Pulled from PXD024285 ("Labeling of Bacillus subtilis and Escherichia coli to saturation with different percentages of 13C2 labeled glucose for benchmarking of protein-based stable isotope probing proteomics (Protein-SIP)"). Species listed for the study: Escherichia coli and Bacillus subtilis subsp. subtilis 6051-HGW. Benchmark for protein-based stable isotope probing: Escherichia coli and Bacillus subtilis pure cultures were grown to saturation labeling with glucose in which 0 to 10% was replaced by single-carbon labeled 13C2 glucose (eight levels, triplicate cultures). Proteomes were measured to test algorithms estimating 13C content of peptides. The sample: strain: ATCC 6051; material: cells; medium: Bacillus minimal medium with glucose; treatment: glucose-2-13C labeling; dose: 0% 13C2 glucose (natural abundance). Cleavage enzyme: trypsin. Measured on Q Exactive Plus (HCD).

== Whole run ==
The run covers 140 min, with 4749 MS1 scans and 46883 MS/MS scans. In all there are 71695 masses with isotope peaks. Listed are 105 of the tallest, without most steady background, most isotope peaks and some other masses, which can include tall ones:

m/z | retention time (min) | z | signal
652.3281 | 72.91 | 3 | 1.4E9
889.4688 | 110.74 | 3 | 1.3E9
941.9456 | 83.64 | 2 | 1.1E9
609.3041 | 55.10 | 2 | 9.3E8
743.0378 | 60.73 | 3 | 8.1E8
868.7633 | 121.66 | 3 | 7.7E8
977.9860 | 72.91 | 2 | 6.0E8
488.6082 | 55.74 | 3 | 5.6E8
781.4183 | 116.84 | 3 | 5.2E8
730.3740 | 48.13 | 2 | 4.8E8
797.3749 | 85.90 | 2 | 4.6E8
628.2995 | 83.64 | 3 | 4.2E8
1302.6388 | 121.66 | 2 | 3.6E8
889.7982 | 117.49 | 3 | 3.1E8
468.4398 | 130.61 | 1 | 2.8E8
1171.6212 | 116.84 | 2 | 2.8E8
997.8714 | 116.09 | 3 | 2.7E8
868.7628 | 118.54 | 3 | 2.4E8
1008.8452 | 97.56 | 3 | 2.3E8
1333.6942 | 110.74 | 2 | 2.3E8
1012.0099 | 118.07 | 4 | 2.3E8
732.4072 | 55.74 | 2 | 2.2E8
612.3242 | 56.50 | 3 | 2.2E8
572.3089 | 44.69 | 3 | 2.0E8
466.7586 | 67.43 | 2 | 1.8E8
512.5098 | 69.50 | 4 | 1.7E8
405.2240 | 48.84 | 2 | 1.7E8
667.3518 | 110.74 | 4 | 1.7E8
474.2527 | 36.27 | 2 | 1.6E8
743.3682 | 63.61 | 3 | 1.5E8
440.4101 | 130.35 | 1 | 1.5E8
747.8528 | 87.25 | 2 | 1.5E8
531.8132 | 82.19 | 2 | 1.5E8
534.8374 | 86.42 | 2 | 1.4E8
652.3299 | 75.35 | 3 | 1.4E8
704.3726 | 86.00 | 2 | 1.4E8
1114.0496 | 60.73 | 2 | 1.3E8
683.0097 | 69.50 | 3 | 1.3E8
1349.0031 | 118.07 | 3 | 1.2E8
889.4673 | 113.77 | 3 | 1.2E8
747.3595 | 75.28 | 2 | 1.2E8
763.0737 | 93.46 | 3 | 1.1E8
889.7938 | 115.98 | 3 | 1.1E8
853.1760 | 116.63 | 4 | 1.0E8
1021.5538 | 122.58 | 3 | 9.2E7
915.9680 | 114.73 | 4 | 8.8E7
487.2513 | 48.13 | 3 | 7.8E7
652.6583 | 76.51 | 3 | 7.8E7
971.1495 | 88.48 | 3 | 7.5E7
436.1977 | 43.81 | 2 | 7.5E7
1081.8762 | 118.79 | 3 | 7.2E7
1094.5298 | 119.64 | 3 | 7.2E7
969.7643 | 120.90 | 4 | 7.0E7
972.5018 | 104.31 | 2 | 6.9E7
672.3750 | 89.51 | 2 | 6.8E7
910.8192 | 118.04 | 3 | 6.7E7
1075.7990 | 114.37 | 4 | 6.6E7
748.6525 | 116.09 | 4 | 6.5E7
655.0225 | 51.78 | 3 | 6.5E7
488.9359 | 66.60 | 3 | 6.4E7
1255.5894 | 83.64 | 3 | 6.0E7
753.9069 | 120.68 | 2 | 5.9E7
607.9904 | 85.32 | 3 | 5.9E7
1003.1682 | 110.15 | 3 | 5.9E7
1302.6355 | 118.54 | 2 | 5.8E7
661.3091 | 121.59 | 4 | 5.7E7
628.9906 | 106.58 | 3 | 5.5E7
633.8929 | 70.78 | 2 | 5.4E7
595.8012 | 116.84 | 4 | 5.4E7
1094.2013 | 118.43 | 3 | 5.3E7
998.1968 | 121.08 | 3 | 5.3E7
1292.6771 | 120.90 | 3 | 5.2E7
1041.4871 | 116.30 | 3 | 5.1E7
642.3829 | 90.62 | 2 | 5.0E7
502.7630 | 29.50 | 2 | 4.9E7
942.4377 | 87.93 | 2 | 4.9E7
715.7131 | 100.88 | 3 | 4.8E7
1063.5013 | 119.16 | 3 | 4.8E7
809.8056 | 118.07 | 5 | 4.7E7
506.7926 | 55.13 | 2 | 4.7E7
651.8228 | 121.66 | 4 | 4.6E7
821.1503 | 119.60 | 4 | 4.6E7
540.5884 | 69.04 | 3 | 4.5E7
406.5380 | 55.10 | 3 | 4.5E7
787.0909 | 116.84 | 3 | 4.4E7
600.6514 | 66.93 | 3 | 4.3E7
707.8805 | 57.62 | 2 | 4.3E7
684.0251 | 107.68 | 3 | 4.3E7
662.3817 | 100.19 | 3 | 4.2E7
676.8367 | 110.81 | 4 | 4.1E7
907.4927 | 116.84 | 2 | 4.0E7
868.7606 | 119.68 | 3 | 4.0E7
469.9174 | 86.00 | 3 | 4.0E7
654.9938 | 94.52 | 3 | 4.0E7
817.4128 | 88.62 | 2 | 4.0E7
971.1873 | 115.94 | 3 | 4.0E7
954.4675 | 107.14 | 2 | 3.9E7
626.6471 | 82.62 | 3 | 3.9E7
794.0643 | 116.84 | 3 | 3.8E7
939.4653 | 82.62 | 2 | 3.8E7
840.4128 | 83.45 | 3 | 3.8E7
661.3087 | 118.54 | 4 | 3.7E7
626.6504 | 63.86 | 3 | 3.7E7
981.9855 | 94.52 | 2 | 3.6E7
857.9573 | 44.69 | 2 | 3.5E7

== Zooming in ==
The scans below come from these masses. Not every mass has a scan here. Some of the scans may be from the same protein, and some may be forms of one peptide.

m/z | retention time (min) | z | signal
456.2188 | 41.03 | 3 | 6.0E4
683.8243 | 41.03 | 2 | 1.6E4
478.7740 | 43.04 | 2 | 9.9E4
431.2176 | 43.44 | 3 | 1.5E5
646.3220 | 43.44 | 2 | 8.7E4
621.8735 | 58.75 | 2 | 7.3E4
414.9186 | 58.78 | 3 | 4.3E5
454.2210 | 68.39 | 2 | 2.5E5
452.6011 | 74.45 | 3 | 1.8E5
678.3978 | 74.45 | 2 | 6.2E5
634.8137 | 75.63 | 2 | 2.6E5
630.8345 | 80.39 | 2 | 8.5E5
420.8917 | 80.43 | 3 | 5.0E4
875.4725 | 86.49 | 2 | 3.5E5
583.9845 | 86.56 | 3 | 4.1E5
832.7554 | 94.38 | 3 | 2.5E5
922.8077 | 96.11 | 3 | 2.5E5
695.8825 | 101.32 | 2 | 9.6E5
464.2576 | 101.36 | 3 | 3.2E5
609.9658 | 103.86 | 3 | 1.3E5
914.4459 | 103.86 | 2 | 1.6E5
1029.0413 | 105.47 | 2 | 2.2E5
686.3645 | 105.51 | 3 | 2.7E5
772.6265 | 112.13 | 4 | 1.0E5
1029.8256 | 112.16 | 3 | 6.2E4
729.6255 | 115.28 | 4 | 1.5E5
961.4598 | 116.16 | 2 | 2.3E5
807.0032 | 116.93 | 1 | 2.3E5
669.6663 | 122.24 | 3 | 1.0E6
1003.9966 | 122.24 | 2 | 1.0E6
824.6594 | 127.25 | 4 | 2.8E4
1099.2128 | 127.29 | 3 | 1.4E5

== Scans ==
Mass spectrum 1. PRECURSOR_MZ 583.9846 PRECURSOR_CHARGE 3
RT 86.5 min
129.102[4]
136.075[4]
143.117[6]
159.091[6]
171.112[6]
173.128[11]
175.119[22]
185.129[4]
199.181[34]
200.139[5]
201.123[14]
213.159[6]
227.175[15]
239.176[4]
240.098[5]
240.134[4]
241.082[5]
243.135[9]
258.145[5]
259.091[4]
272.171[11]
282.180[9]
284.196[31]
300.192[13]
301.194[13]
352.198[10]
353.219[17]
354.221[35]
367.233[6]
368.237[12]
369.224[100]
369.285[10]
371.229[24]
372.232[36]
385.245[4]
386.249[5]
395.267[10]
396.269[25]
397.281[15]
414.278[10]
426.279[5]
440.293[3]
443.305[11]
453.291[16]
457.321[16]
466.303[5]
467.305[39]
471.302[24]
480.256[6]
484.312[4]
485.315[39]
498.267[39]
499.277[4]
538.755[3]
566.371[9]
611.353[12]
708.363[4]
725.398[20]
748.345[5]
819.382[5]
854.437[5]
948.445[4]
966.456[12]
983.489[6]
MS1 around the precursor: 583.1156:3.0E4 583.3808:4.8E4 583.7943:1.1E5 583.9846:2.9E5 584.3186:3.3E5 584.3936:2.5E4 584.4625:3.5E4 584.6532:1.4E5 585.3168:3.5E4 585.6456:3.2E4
Assignment: IIGLLEQEENIEPPR
Reliability: high, 99%
From: Septum site-determining protein MinD (minD, Q01464)
Annotation:
| m/z | ion |
|---|---|
| 175.119 | y1 |
| 272.171 | y2 |
| 369.224 | y3 |
| 498.267 | y4 |
| 611.353 | y5 |
| 725.398 | y6 |
| 854.437 | y7 |
| 983.489 | y8 |
| 227.175 | b2 |
| 284.196 | b3 |
| 397.281 | b4 |
| 352.198 | y3-17 |
| 480.256 | y4-18 |
| 708.363 | y6-17 |
| 966.456 | y8-17 |
| 199.181 | a2 |
| 369.285 | a4 |

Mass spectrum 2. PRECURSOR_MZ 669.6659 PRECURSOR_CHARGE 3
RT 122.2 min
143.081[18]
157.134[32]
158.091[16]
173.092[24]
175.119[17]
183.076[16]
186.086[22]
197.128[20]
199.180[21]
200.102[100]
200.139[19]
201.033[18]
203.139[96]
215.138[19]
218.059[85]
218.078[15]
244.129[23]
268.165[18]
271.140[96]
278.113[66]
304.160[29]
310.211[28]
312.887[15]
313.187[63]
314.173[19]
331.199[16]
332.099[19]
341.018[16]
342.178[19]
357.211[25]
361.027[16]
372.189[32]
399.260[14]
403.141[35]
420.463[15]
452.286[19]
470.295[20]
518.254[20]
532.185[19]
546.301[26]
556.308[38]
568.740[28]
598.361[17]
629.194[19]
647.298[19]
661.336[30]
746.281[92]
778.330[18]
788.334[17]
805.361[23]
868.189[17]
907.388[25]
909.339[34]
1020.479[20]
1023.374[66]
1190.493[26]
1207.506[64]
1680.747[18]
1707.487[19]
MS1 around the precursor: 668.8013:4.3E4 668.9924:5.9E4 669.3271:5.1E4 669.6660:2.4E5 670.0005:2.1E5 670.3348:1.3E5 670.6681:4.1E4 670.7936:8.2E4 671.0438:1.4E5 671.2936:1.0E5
Assignment: GC[+57.0215]NAEDVYNLALITAAQAL
Reliability: high, 99%
From: Phosphate acetyltransferase (pta, P39646)
Annotation:
| m/z | ion |
|---|---|
| 203.139 | y2 |
| 331.199 | y3 |
| 218.059 | b2 |
| 332.099 | b3 |
| 403.141 | b4 |
| 532.185 | b5 |
| 746.281 | b7 |
| 909.339 | b8 |
| 1023.374 | b9 |
| 1207.506 | b11 |
| 313.187 | y3-18 |
| 314.173 | y3-17 |
| 556.308 | y6-18 |
| 629.194 | b6-18 |
| 1190.493 | b11-17 |
| 244.129 | int. TAA |
| 271.140 | int. AAQ |
| 342.178 | int. AAQA |
| 357.211 | int. ITAA |
| 372.189 | int. TAAQ |
| 399.260 | int. ALIT |

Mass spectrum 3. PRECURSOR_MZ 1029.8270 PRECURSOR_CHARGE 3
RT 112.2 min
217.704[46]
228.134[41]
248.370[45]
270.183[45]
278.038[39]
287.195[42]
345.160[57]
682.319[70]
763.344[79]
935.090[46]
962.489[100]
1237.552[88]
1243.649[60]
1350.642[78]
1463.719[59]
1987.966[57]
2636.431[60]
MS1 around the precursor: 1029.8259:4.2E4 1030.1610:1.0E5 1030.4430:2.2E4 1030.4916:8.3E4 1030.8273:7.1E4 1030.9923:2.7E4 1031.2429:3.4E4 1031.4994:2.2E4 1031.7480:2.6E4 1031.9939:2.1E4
Assignment: NMVQELKQEFDYVIIDC[+57.0215]PAGIEQGYK
Reliability: fairly high, 90%
From: Septum site-determining protein MinD (minD, Q01464)
Annotation:
| m/z | ion |
|---|---|
| 962.489 | y9 |
| 1237.552 | y11 |
| 1350.642 | y12 |
| 1463.719 | y13 |
| 1987.966 | y17 |
| 345.160 | b3 |
| 763.344 | b12(2+) |
| 228.134 | int. VQ |

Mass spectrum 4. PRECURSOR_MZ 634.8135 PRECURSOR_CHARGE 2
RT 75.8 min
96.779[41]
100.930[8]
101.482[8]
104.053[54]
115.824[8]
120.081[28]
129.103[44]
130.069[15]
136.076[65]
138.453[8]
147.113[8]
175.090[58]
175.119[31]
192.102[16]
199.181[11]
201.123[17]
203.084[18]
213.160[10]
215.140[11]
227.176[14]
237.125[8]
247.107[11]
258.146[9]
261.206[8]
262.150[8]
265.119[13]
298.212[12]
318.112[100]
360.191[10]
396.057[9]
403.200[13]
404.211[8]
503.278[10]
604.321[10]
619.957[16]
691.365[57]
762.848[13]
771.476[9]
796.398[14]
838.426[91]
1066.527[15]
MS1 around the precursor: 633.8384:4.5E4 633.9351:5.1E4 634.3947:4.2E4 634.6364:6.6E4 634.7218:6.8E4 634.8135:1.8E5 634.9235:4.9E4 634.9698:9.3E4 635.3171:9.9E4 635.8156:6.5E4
Assignment: MADLFSTVQEK
Reliability: high, 99%
From: Phosphate acetyltransferase (pta, P39646)
Annotation:
| m/z | ion |
|---|---|
| 147.113 | y1 |
| 404.211 | y3 |
| 503.278 | y4 |
| 604.321 | y5 |
| 691.365 | y6 |
| 838.426 | y7 |
| 1066.527 | y9 |
| 203.084 | b2 |
| 318.112 | b3 |
| 129.103 | y1-18 |
| 258.146 | y2-18 |
| 175.090 | a2 |
| 201.123 | int. TV |
| 104.053 | imm(M) |
| 120.081 | imm(F) |

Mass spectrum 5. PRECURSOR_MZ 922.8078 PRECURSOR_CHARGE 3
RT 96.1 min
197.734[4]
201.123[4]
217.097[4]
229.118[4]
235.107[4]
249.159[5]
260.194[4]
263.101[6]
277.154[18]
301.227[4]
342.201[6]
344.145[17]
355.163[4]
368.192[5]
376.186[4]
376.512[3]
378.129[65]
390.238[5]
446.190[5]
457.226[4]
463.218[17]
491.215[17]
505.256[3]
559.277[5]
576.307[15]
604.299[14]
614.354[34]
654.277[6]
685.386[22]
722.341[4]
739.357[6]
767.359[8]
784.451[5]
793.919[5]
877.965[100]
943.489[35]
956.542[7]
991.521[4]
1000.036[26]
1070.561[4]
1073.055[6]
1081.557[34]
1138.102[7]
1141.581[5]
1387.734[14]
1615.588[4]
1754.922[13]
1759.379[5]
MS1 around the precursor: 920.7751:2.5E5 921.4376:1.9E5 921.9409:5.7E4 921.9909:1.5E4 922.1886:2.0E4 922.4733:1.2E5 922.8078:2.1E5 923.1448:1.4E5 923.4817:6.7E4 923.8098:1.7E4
Assignment: FDDLLYLMPAAQTSDKTAVAPEQIK as its M+1 isotope
Reliability: high, 99%
From: Septum site-determining protein MinD (minD, Q01464)
Annotation:
| m/z | ion |
|---|---|
| 260.194 | y2 |
| 614.354 | y5 |
| 685.386 | y6 |
| 784.451 | y7 |
| 956.542 | y9 |
| 1387.734 | y13 |
| 793.919 | y15(2+) |
| 1754.922 | y17 |
| 877.965 | y17(2+) |
| 943.489 | y18(2+) |
| 1000.036 | y19(2+) |
| 1081.557 | y20(2+) |
| 1138.102 | y21(2+) |
| 263.101 | b2 |
| 378.129 | b3 |
| 491.215 | b4 |
| 604.299 | b5 |
| 767.359 | b6 |
| 991.521 | y19-17(2+) |
| 1073.055 | y20-17(2+) |
| 235.107 | a2 |
| 463.218 | a4 |
| 201.123 | int. DL-28 |
| 229.118 | int. DL |
| 249.159 | int. LY-28 |
| 277.154 | int. LY |
| 342.201 | int. DLL |
| 344.145 | int. DDL |
| 355.163 | int. PEQ |
| 368.192 | int. PAAQ |
| 390.238 | int. LLY |
| 457.226 | int. DDLL |

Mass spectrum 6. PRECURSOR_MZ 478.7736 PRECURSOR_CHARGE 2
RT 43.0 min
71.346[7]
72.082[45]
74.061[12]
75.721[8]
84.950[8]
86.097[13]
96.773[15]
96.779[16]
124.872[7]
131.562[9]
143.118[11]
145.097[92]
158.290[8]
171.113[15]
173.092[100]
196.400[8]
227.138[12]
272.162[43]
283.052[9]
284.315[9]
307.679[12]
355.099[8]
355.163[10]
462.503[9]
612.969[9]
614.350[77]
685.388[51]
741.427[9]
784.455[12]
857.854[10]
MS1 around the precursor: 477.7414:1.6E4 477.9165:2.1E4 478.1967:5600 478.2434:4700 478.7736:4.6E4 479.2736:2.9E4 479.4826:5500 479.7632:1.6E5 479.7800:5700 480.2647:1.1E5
Assignment: TAVAPEQIK
Reliability: fairly high, 90%
From: Septum site-determining protein MinD (minD, Q01464)
Annotation:
| m/z | ion |
|---|---|
| 614.350 | y5 |
| 307.679 | y5(2+) |
| 685.388 | y6 |
| 784.455 | y7 |
| 173.092 | b2 |
| 272.162 | b3 |
| 74.061 | a1 |
| 145.097 | a2 |
| 143.118 | int. AV-28 |
| 171.113 | int. AV |
| 355.163 | int. PEQ |
| 72.082 | imm(V) |
| 86.097 | imm(L/I) |

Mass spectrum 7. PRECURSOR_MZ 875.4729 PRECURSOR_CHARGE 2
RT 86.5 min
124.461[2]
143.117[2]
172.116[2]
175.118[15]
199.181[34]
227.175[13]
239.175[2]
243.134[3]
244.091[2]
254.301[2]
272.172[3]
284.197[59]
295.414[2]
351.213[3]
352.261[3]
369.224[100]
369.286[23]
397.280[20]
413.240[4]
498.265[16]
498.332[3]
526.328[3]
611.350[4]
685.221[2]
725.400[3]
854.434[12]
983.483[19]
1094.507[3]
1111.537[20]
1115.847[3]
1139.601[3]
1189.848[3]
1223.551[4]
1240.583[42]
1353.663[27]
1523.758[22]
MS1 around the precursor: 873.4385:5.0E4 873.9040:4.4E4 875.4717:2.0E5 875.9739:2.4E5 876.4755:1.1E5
Same neutral mass as scan 1, at another charge and at about the same time. Recurring here: scan 1's y1, y2, y3, y4, y5, y6, y7 and y8.
Assignment: IIGLLEQEENIEPPR
Reliability: high, 99%
From: Septum site-determining protein MinD (minD, Q01464)
Annotation:
| m/z | ion |
|---|---|
| 175.118 | y1 |
| 272.172 | y2 |
| 369.224 | y3 |
| 498.265 | y4 |
| 611.350 | y5 |
| 725.400 | y6 |
| 854.434 | y7 |
| 983.483 | y8 |
| 1111.537 | y9 |
| 1240.583 | y10 |
| 1353.663 | y11 |
| 1523.758 | y13 |
| 227.175 | b2 |
| 284.197 | b3 |
| 397.280 | b4 |
| 1139.601 | b10 |
| 351.213 | y3-18 |
| 1094.507 | y9-17 |
| 1223.551 | y10-17 |
| 199.181 | a2 |
| 369.286 | a4 |
| 243.134 | int. LE |
| 244.091 | int. EN |
| 413.240 | int. GLLE |

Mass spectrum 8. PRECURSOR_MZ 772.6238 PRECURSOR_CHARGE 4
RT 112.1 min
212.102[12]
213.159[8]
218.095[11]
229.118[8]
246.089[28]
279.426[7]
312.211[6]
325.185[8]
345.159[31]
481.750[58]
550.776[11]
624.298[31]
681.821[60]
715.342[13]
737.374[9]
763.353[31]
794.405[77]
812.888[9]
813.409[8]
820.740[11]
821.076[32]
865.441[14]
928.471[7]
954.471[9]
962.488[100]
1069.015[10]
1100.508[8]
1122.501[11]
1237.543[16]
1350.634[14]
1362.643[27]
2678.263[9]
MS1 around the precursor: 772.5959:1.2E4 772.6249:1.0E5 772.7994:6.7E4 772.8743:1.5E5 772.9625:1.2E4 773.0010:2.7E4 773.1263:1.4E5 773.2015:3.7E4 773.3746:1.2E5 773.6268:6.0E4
The same neutral mass as scan 3, in a different charge state and at about the same time. Shared peaks include that scan's b3, b12(2+), y9, y11 and y12.
Assignment: NMVQELKQEFDYVIIDC[+57.0215]PAGIEQGYK
Reliability: high, 99%
From: Septum site-determining protein MinD (minD, Q01464)
Annotation:
| m/z | ion |
|---|---|
| 624.298 | y5 |
| 737.374 | y6 |
| 794.405 | y7 |
| 865.441 | y8 |
| 962.488 | y9 |
| 481.750 | y9(2+) |
| 1237.543 | y11 |
| 1350.634 | y12 |
| 246.089 | b2 |
| 345.159 | b3 |
| 715.342 | b6 |
| 550.776 | b9(2+) |
| 1362.643 | b11 |
| 681.821 | b11(2+) |
| 763.353 | b12(2+) |
| 812.888 | b13(2+) |
| 954.471 | b8-17 |
| 218.095 | a2 |
| 213.159 | int. VI |
| 229.118 | int. ID |

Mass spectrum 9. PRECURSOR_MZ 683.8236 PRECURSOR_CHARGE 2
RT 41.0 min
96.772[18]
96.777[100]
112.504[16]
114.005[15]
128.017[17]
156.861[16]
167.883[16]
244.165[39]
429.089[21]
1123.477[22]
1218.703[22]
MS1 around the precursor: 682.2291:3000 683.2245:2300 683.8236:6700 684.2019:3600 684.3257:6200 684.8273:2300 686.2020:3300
Assignment: ASNHGEPIAMDPK
Reliability: low, 60%
From: Septum site-determining protein MinD (minD, Q01464), if the peptide is right
Annotation:
| m/z | ion |
|---|---|
| 244.165 | y2 |
| 1123.477 | b11 |

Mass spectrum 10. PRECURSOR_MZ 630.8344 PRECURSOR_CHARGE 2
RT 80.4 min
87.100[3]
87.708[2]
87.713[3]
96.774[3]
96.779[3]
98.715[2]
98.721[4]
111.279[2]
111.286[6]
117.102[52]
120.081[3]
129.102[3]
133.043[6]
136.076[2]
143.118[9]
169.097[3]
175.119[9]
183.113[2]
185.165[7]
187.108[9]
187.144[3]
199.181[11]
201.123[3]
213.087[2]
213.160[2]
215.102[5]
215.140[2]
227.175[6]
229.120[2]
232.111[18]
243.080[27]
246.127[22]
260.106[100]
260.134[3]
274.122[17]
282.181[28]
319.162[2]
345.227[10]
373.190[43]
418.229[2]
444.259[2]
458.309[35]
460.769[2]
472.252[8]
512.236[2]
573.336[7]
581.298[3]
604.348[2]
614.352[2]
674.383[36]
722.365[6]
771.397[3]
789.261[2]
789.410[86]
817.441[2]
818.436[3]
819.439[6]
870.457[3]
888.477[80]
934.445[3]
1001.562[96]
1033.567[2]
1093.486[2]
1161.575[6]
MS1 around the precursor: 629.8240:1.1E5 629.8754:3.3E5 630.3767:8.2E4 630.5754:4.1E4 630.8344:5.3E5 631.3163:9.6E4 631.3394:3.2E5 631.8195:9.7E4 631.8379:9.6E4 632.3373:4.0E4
Assignment: VC[+57.0215]LVDTDIGLR
Reliability: high, 99%
From: Septum site-determining protein MinD (minD, Q01464)
Annotation:
| m/z | ion |
|---|---|
| 175.119 | y1 |
| 345.227 | y3 |
| 458.309 | y4 |
| 573.336 | y5 |
| 674.383 | y6 |
| 789.410 | y7 |
| 888.477 | y8 |
| 1001.562 | y9 |
| 581.298 | y10(2+) |
| 260.106 | b2 |
| 373.190 | b3 |
| 771.397 | y7-18 |
| 232.111 | a2 |
| 185.165 | int. LV-28 |
| 187.108 | int. VD-28 |
| 201.123 | int. DI-28 |
| 213.160 | int. LV |
| 215.102 | int. VD |
| 229.120 | int. DI |
| 246.127 | int. C[+57.0215]L-28 |
| 274.122 | int. C[+57.0215]L |
| 133.043 | imm(C(cam)) |

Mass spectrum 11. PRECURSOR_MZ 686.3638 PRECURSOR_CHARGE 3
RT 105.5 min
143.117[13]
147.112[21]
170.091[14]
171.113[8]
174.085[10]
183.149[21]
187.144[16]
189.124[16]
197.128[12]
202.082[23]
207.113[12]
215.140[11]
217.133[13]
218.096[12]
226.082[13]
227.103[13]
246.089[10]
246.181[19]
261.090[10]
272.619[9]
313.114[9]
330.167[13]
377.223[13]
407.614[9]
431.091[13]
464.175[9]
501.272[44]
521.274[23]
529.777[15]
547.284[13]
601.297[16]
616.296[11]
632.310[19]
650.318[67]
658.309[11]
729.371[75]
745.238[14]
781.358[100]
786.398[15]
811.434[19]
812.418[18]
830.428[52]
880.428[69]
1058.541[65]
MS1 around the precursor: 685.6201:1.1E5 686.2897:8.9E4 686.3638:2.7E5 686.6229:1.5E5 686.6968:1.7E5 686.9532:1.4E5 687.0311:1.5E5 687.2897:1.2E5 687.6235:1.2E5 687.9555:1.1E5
Assignment: SGDKIDITIDPIGTLSNQIG
Reliability: fairly high, 90%
From: Oxaloacetate tautomerase YisK (yisK, O06724)
Annotation:
| m/z | ion |
|---|---|
| 189.124 | y2 |
| 501.272 | b5 |
| 616.296 | b6 |
| 729.371 | b7 |
| 830.428 | b8 |
| 1058.541 | b10 |
| 529.777 | b10(2+) |
| 171.113 | y2-18 |
| 812.418 | b8-18 |
| 330.167 | int. DIT |

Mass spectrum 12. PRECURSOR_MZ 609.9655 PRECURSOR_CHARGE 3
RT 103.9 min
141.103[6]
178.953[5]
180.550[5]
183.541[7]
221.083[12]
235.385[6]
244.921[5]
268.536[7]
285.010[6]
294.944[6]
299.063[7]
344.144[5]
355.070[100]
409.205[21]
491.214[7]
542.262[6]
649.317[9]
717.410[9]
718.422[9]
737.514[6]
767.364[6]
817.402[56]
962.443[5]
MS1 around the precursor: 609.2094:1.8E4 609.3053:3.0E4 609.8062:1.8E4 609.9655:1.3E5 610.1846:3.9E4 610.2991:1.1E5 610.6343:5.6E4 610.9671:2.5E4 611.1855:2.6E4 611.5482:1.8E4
Assignment: FDDLLYLMPAAQTSDK
Reliability: fairly high, 90%
From: Septum site-determining protein MinD (minD, Q01464)
Annotation:
| m/z | ion |
|---|---|
| 649.317 | y6 |
| 817.402 | y8 |
| 409.205 | y8(2+) |
| 491.214 | b4 |
| 767.364 | b6 |
| 344.144 | int. DDL |

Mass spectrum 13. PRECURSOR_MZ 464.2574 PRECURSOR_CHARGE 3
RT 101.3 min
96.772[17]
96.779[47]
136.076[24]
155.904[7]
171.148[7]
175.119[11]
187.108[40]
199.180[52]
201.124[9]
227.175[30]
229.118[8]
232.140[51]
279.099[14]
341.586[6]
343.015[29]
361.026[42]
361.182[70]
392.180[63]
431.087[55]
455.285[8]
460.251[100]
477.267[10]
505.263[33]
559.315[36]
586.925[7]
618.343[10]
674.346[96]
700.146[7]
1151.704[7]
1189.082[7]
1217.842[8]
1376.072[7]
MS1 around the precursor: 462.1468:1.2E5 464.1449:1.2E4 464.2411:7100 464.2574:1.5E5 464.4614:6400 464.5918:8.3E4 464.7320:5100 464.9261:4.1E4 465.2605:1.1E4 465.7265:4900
Assignment: IIYDLVDVVEGR
Reliability: high, 99%
From: Septum site-determining protein MinD (minD, Q01464)
Annotation:
| m/z | ion |
|---|---|
| 175.119 | y1 |
| 232.140 | y2 |
| 361.182 | y3 |
| 460.251 | y4 |
| 559.315 | y5 |
| 674.346 | y6 |
| 227.175 | b2 |
| 505.263 | b4 |
| 618.343 | b5 |
| 199.180 | a2 |
| 477.267 | a4 |
| 201.124 | int. DL-28 |
| 229.118 | int. DL |
| 279.099 | int. YD |
| 392.180 | int. IYD |
| 136.076 | imm(Y) |

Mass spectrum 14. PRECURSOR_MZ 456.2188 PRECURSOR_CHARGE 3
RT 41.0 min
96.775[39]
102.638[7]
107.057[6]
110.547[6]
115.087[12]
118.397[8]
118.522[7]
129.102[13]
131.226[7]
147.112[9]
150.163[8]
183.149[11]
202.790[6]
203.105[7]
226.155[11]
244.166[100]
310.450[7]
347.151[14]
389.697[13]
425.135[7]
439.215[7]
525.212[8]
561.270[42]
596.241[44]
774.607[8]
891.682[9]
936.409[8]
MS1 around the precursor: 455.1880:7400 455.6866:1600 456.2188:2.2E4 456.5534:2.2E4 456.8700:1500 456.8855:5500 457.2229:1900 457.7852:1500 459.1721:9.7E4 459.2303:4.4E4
Assignment: ASNHGEPIAMDPK
Reliability: high, 99%
From: Septum site-determining protein MinD (minD, Q01464)
Annotation:
| m/z | ion |
|---|---|
| 147.112 | y1 |
| 244.166 | y2 |
| 561.270 | y5 |
| 596.241 | b6 |
| 347.151 | b7(2+) |
| 439.215 | b9(2+) |
| 129.102 | y1-18 |
| 226.155 | y2-18 |

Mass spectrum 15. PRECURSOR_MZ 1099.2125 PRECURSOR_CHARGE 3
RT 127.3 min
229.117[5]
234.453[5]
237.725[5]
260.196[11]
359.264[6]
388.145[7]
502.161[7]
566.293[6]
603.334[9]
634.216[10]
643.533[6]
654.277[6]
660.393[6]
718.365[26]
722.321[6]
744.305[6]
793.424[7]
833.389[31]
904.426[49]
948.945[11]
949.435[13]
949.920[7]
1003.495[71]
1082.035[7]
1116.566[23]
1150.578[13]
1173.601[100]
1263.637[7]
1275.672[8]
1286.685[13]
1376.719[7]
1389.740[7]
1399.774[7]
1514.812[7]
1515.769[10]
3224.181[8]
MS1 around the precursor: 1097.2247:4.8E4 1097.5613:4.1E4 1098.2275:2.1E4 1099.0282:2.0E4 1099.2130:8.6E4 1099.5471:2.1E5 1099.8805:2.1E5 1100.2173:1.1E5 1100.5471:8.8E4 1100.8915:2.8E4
Assignment: NGDTMDIDEIVQHLSIDLLGIVADDDEVIK
Reliability: fairly high, 90%
From: Septum site-determining protein MinD (minD, Q01464)
Annotation:
| m/z | ion |
|---|---|
| 260.196 | y2 |
| 359.264 | y3 |
| 603.334 | y5 |
| 718.365 | y6 |
| 833.389 | y7 |
| 904.426 | y8 |
| 1003.495 | y9 |
| 1116.566 | y10 |
| 1173.601 | y11 |
| 1286.685 | y12 |
| 1399.774 | y13 |
| 1514.812 | y14 |
| 388.145 | b4 |
| 634.216 | b6 |
| 948.945 | b17(2+) |
| 502.161 | b5-17 |
| 1082.035 | b20-17(2+) |
| 229.117 | int. DI |

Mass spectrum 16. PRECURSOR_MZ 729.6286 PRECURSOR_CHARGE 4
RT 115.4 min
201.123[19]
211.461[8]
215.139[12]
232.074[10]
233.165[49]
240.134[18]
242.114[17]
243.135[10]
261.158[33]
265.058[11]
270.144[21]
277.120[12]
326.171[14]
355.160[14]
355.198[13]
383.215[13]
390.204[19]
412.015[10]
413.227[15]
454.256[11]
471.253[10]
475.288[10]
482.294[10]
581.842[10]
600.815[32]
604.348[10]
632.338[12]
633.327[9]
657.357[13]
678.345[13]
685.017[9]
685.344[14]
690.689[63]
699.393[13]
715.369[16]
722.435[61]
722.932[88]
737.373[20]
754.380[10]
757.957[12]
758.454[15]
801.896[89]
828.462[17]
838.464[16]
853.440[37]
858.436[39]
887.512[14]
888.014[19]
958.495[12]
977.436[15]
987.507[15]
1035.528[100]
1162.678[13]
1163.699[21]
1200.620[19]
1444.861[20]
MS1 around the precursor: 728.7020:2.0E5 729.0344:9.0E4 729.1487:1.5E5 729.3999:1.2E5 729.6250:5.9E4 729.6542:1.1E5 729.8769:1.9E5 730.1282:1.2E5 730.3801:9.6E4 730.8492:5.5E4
Assignment: LFELETIPGSLIEC[+57.0215]IAEGDKFVAHAR
Reliability: fairly high, 90%
From: Oxaloacetate tautomerase YisK (yisK, O06724)
Annotation:
| m/z | ion |
|---|---|
| 383.215 | y3 |
| 454.256 | y4 |
| 1200.620 | y11 |
| 600.815 | y11(2+) |
| 657.357 | y12(2+) |
| 737.373 | y13(2+) |
| 801.896 | y14(2+) |
| 858.436 | y15(2+) |
| 958.495 | y17(2+) |
| 1035.528 | y19(2+) |
| 690.689 | y19(3+) |
| 261.158 | b2 |
| 390.204 | b3 |
| 632.338 | b5 |
| 715.369 | b6-18 |
| 828.462 | b7-18 |
| 233.165 | a2 |
| 201.123 | int. SL |
| 215.139 | int. TI |
| 242.114 | int. PGS |
| 243.135 | int. EL |
| 277.120 | int. FE |
| 355.198 | int. IPGS |

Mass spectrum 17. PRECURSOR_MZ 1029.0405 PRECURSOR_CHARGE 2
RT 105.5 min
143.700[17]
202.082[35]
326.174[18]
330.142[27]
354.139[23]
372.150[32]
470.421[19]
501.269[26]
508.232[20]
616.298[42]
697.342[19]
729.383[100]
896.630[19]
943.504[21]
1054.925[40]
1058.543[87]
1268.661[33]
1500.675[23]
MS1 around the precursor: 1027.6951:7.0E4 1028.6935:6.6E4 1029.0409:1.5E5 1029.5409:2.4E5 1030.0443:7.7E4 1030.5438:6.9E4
Same neutral mass as scan 11, at another charge and at about the same time. Recurring here: scan 11's b5, b6, b7 and b10.
Assignment: SGDKIDITIDPIGTLSNQIG
Reliability: fairly high, 90%
From: Oxaloacetate tautomerase YisK (yisK, O06724)
Annotation:
| m/z | ion |
|---|---|
| 501.269 | b5 |
| 616.298 | b6 |
| 729.383 | b7 |
| 1058.543 | b10 |
| 202.082 | int. SN |
| 326.174 | int. IDP |
| 330.142 | int. SNQ |

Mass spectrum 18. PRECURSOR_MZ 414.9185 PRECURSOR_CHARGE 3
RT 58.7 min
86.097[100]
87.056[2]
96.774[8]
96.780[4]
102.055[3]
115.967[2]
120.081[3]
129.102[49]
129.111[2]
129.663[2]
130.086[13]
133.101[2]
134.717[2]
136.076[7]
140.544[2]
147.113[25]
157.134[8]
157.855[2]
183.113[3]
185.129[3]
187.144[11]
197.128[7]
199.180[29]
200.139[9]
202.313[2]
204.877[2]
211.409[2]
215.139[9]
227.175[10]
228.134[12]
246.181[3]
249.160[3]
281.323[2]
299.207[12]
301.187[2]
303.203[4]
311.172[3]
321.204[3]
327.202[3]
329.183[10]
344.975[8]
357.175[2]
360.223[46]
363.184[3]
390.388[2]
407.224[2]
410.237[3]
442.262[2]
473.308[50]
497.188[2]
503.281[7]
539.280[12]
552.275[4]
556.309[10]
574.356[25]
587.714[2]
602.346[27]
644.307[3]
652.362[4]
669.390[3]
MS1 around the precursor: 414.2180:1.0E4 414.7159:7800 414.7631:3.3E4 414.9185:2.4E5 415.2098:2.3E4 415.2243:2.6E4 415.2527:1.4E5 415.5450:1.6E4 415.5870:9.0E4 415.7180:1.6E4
Assignment: AKELNLTLGGVK
Reliability: high, 99%
From: Phosphate acetyltransferase (pta, P39646)
Annotation:
| m/z | ion |
|---|---|
| 147.113 | y1 |
| 246.181 | y2 |
| 303.203 | y3 |
| 360.223 | y4 |
| 473.308 | y5 |
| 574.356 | y6 |
| 200.139 | b2 |
| 329.183 | b3 |
| 442.262 | b4 |
| 556.309 | b5 |
| 669.390 | b6 |
| 129.102 | y1-18 |
| 130.086 | y1-17 |
| 183.113 | b2-17 |
| 311.172 | b3-18 |
| 539.280 | b5-17 |
| 652.362 | b6-17 |
| 301.187 | a3 |
| 187.144 | int. LT-28 |
| 197.128 | int. LT-18 |
| 215.139 | int. LT |
| 228.134 | int. LN |
| 327.202 | int. LGGV |
| 357.175 | int. ELN |
| 86.097 | imm(L/I) |
| 87.056 | imm(N) |
| 102.055 | imm(E) |

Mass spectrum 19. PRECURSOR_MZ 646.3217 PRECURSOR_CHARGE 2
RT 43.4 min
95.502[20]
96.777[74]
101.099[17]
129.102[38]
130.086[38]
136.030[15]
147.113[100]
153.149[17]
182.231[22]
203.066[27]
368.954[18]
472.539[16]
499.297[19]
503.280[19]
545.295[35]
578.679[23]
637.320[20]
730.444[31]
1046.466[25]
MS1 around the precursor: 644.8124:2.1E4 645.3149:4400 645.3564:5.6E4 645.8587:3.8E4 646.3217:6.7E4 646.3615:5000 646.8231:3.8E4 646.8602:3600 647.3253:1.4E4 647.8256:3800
Assignment: SDETEKVADAVK
Reliability: fairly high, 90%
From: Phosphate acetyltransferase (pta, P39646)
Annotation:
| m/z | ion |
|---|---|
| 147.113 | y1 |
| 503.280 | y5 |
| 730.444 | y7 |
| 545.295 | y10(2+) |
| 203.066 | b2 |
| 1046.466 | b10 |
| 129.102 | y1-18 |
| 130.086 | y1-17 |
| 637.320 | precursor-18(2+) |

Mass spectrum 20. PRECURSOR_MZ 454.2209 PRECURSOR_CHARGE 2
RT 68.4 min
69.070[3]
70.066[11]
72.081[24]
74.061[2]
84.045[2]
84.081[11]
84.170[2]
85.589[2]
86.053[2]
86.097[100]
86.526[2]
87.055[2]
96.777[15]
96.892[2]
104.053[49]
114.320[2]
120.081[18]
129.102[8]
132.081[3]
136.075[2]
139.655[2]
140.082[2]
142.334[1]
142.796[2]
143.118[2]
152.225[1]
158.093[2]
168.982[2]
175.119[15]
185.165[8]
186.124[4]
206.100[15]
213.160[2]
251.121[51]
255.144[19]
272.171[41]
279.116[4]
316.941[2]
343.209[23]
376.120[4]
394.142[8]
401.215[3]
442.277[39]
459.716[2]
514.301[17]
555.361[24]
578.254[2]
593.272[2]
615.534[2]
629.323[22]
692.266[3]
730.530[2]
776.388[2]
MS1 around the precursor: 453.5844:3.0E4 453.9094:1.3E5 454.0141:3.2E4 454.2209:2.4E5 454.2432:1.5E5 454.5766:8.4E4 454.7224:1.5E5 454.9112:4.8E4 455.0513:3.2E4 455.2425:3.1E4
Assignment: MFDIEPR
Reliability: high, 99%
From: Phosphate acetyltransferase (pta, P39646)
Annotation:
| m/z | ion |
|---|---|
| 175.119 | y1 |
| 272.171 | y2 |
| 401.215 | y3 |
| 514.301 | y4 |
| 629.323 | y5 |
| 776.388 | y6 |
| 279.116 | b2 |
| 394.142 | b3 |
| 158.093 | y1-17 |
| 255.144 | y2-17 |
| 251.121 | a2 |
| 70.066 | imm(P) |
| 84.045 | imm(E-18) |
| 86.097 | imm(L/I) |
| 104.053 | imm(M) |
| 120.081 | imm(F) |

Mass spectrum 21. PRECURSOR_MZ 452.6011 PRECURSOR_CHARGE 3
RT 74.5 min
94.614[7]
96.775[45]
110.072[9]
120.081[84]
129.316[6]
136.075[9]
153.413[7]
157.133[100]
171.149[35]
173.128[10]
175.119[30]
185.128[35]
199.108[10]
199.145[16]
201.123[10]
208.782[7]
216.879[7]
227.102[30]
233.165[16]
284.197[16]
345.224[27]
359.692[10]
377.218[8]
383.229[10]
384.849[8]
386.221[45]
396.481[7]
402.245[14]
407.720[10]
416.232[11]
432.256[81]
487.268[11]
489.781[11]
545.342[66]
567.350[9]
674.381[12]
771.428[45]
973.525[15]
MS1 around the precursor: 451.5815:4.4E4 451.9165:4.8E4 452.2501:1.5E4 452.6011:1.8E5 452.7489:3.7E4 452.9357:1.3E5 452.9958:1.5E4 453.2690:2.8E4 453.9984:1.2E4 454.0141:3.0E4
Assignment: AIVVTTPEISAVR
Reliability: high, 99%
From: Septum site-determining protein MinD (minD, Q01464)
Annotation:
| m/z | ion |
|---|---|
| 175.119 | y1 |
| 345.224 | y3 |
| 432.256 | y4 |
| 545.342 | y5 |
| 674.381 | y6 |
| 771.428 | y7 |
| 386.221 | y7(2+) |
| 973.525 | y9 |
| 487.268 | y9(2+) |
| 185.128 | b2 |
| 284.197 | b3 |
| 377.218 | y7-18(2+) |
| 567.350 | b6-18 |
| 157.133 | a2 |
| 171.149 | int. VV-28 |
| 173.128 | int. VT-28 |
| 199.108 | int. TP |
| 199.145 | int. VV |
| 201.123 | int. VT |
| 227.102 | int. PE |

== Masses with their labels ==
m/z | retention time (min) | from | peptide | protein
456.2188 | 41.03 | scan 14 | ASNHGEPIAMDPK | minD
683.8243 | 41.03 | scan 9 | ASNHGEPIAMDPK (uncertain) | minD, if the peptide is right
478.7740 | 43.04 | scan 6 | TAVAPEQIK | minD
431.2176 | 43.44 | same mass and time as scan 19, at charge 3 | SDETEKVADAVK | pta
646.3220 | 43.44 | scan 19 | SDETEKVADAVK | pta
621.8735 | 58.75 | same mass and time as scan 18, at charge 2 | AKELNLTLGGVK | pta
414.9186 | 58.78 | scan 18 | AKELNLTLGGVK | pta
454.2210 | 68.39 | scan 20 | MFDIEPR | pta
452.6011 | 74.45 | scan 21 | AIVVTTPEISAVR | minD
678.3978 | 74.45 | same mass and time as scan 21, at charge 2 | AIVVTTPEISAVR | minD
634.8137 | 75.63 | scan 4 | MADLFSTVQEK | pta
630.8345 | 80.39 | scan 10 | VC[+57.0215]LVDTDIGLR | minD
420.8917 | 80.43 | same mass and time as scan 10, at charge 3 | VC[+57.0215]LVDTDIGLR | minD
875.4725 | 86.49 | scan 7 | IIGLLEQEENIEPPR | minD
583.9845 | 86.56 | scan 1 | IIGLLEQEENIEPPR | minD
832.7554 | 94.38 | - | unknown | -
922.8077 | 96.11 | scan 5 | FDDLLYLMPAAQTSDKTAVAPEQIK as its M+1 isotope | minD
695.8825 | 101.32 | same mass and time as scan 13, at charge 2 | IIYDLVDVVEGR | minD
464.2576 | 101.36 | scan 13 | IIYDLVDVVEGR | minD
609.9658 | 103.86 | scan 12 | FDDLLYLMPAAQTSDK | minD
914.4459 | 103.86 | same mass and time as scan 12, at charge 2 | FDDLLYLMPAAQTSDK | minD
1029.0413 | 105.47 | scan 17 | SGDKIDITIDPIGTLSNQIG | yisK
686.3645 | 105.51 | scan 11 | SGDKIDITIDPIGTLSNQIG | yisK
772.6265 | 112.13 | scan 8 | NMVQELKQEFDYVIIDC[+57.0215]PAGIEQGYK | minD
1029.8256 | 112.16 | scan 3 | NMVQELKQEFDYVIIDC[+57.0215]PAGIEQGYK | minD
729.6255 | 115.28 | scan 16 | LFELETIPGSLIEC[+57.0215]IAEGDKFVAHAR | yisK
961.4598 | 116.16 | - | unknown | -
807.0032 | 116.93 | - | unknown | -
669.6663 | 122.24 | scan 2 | GC[+57.0215]NAEDVYNLALITAAQAL | pta
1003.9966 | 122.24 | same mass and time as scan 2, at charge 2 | GC[+57.0215]NAEDVYNLALITAAQAL | pta
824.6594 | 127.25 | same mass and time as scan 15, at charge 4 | NGDTMDIDEIVQHLSIDLLGIVADDDEVIK | minD
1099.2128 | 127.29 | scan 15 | NGDTMDIDEIVQHLSIDLLGIVADDDEVIK | minD

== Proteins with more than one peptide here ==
- Scans 1, 3, 5, 6, 7, 8, 10, 12, 13, 14, 15 and 21: 10 peptides of Septum site-determining protein MinD (minD, Q01464). These scans cover residues 34-44, 56-67, 80-130, 139-151, 156-170 and 183-225 of its 268 residues. Scan 9 may belong here too.
- Scans 2, 4, 18, 19 and 20: 5 peptides of Phosphate acetyltransferase (pta, P39646). These scans cover residues 1-11, 57-68, 191-197, 211-222 and 305-323 of its 323 residues.
- Scans 11, 16 and 17: 2 peptides of Oxaloacetate tautomerase YisK (yisK, O06724). These scans cover residues 33-58 and 282-301 of its 301 residues.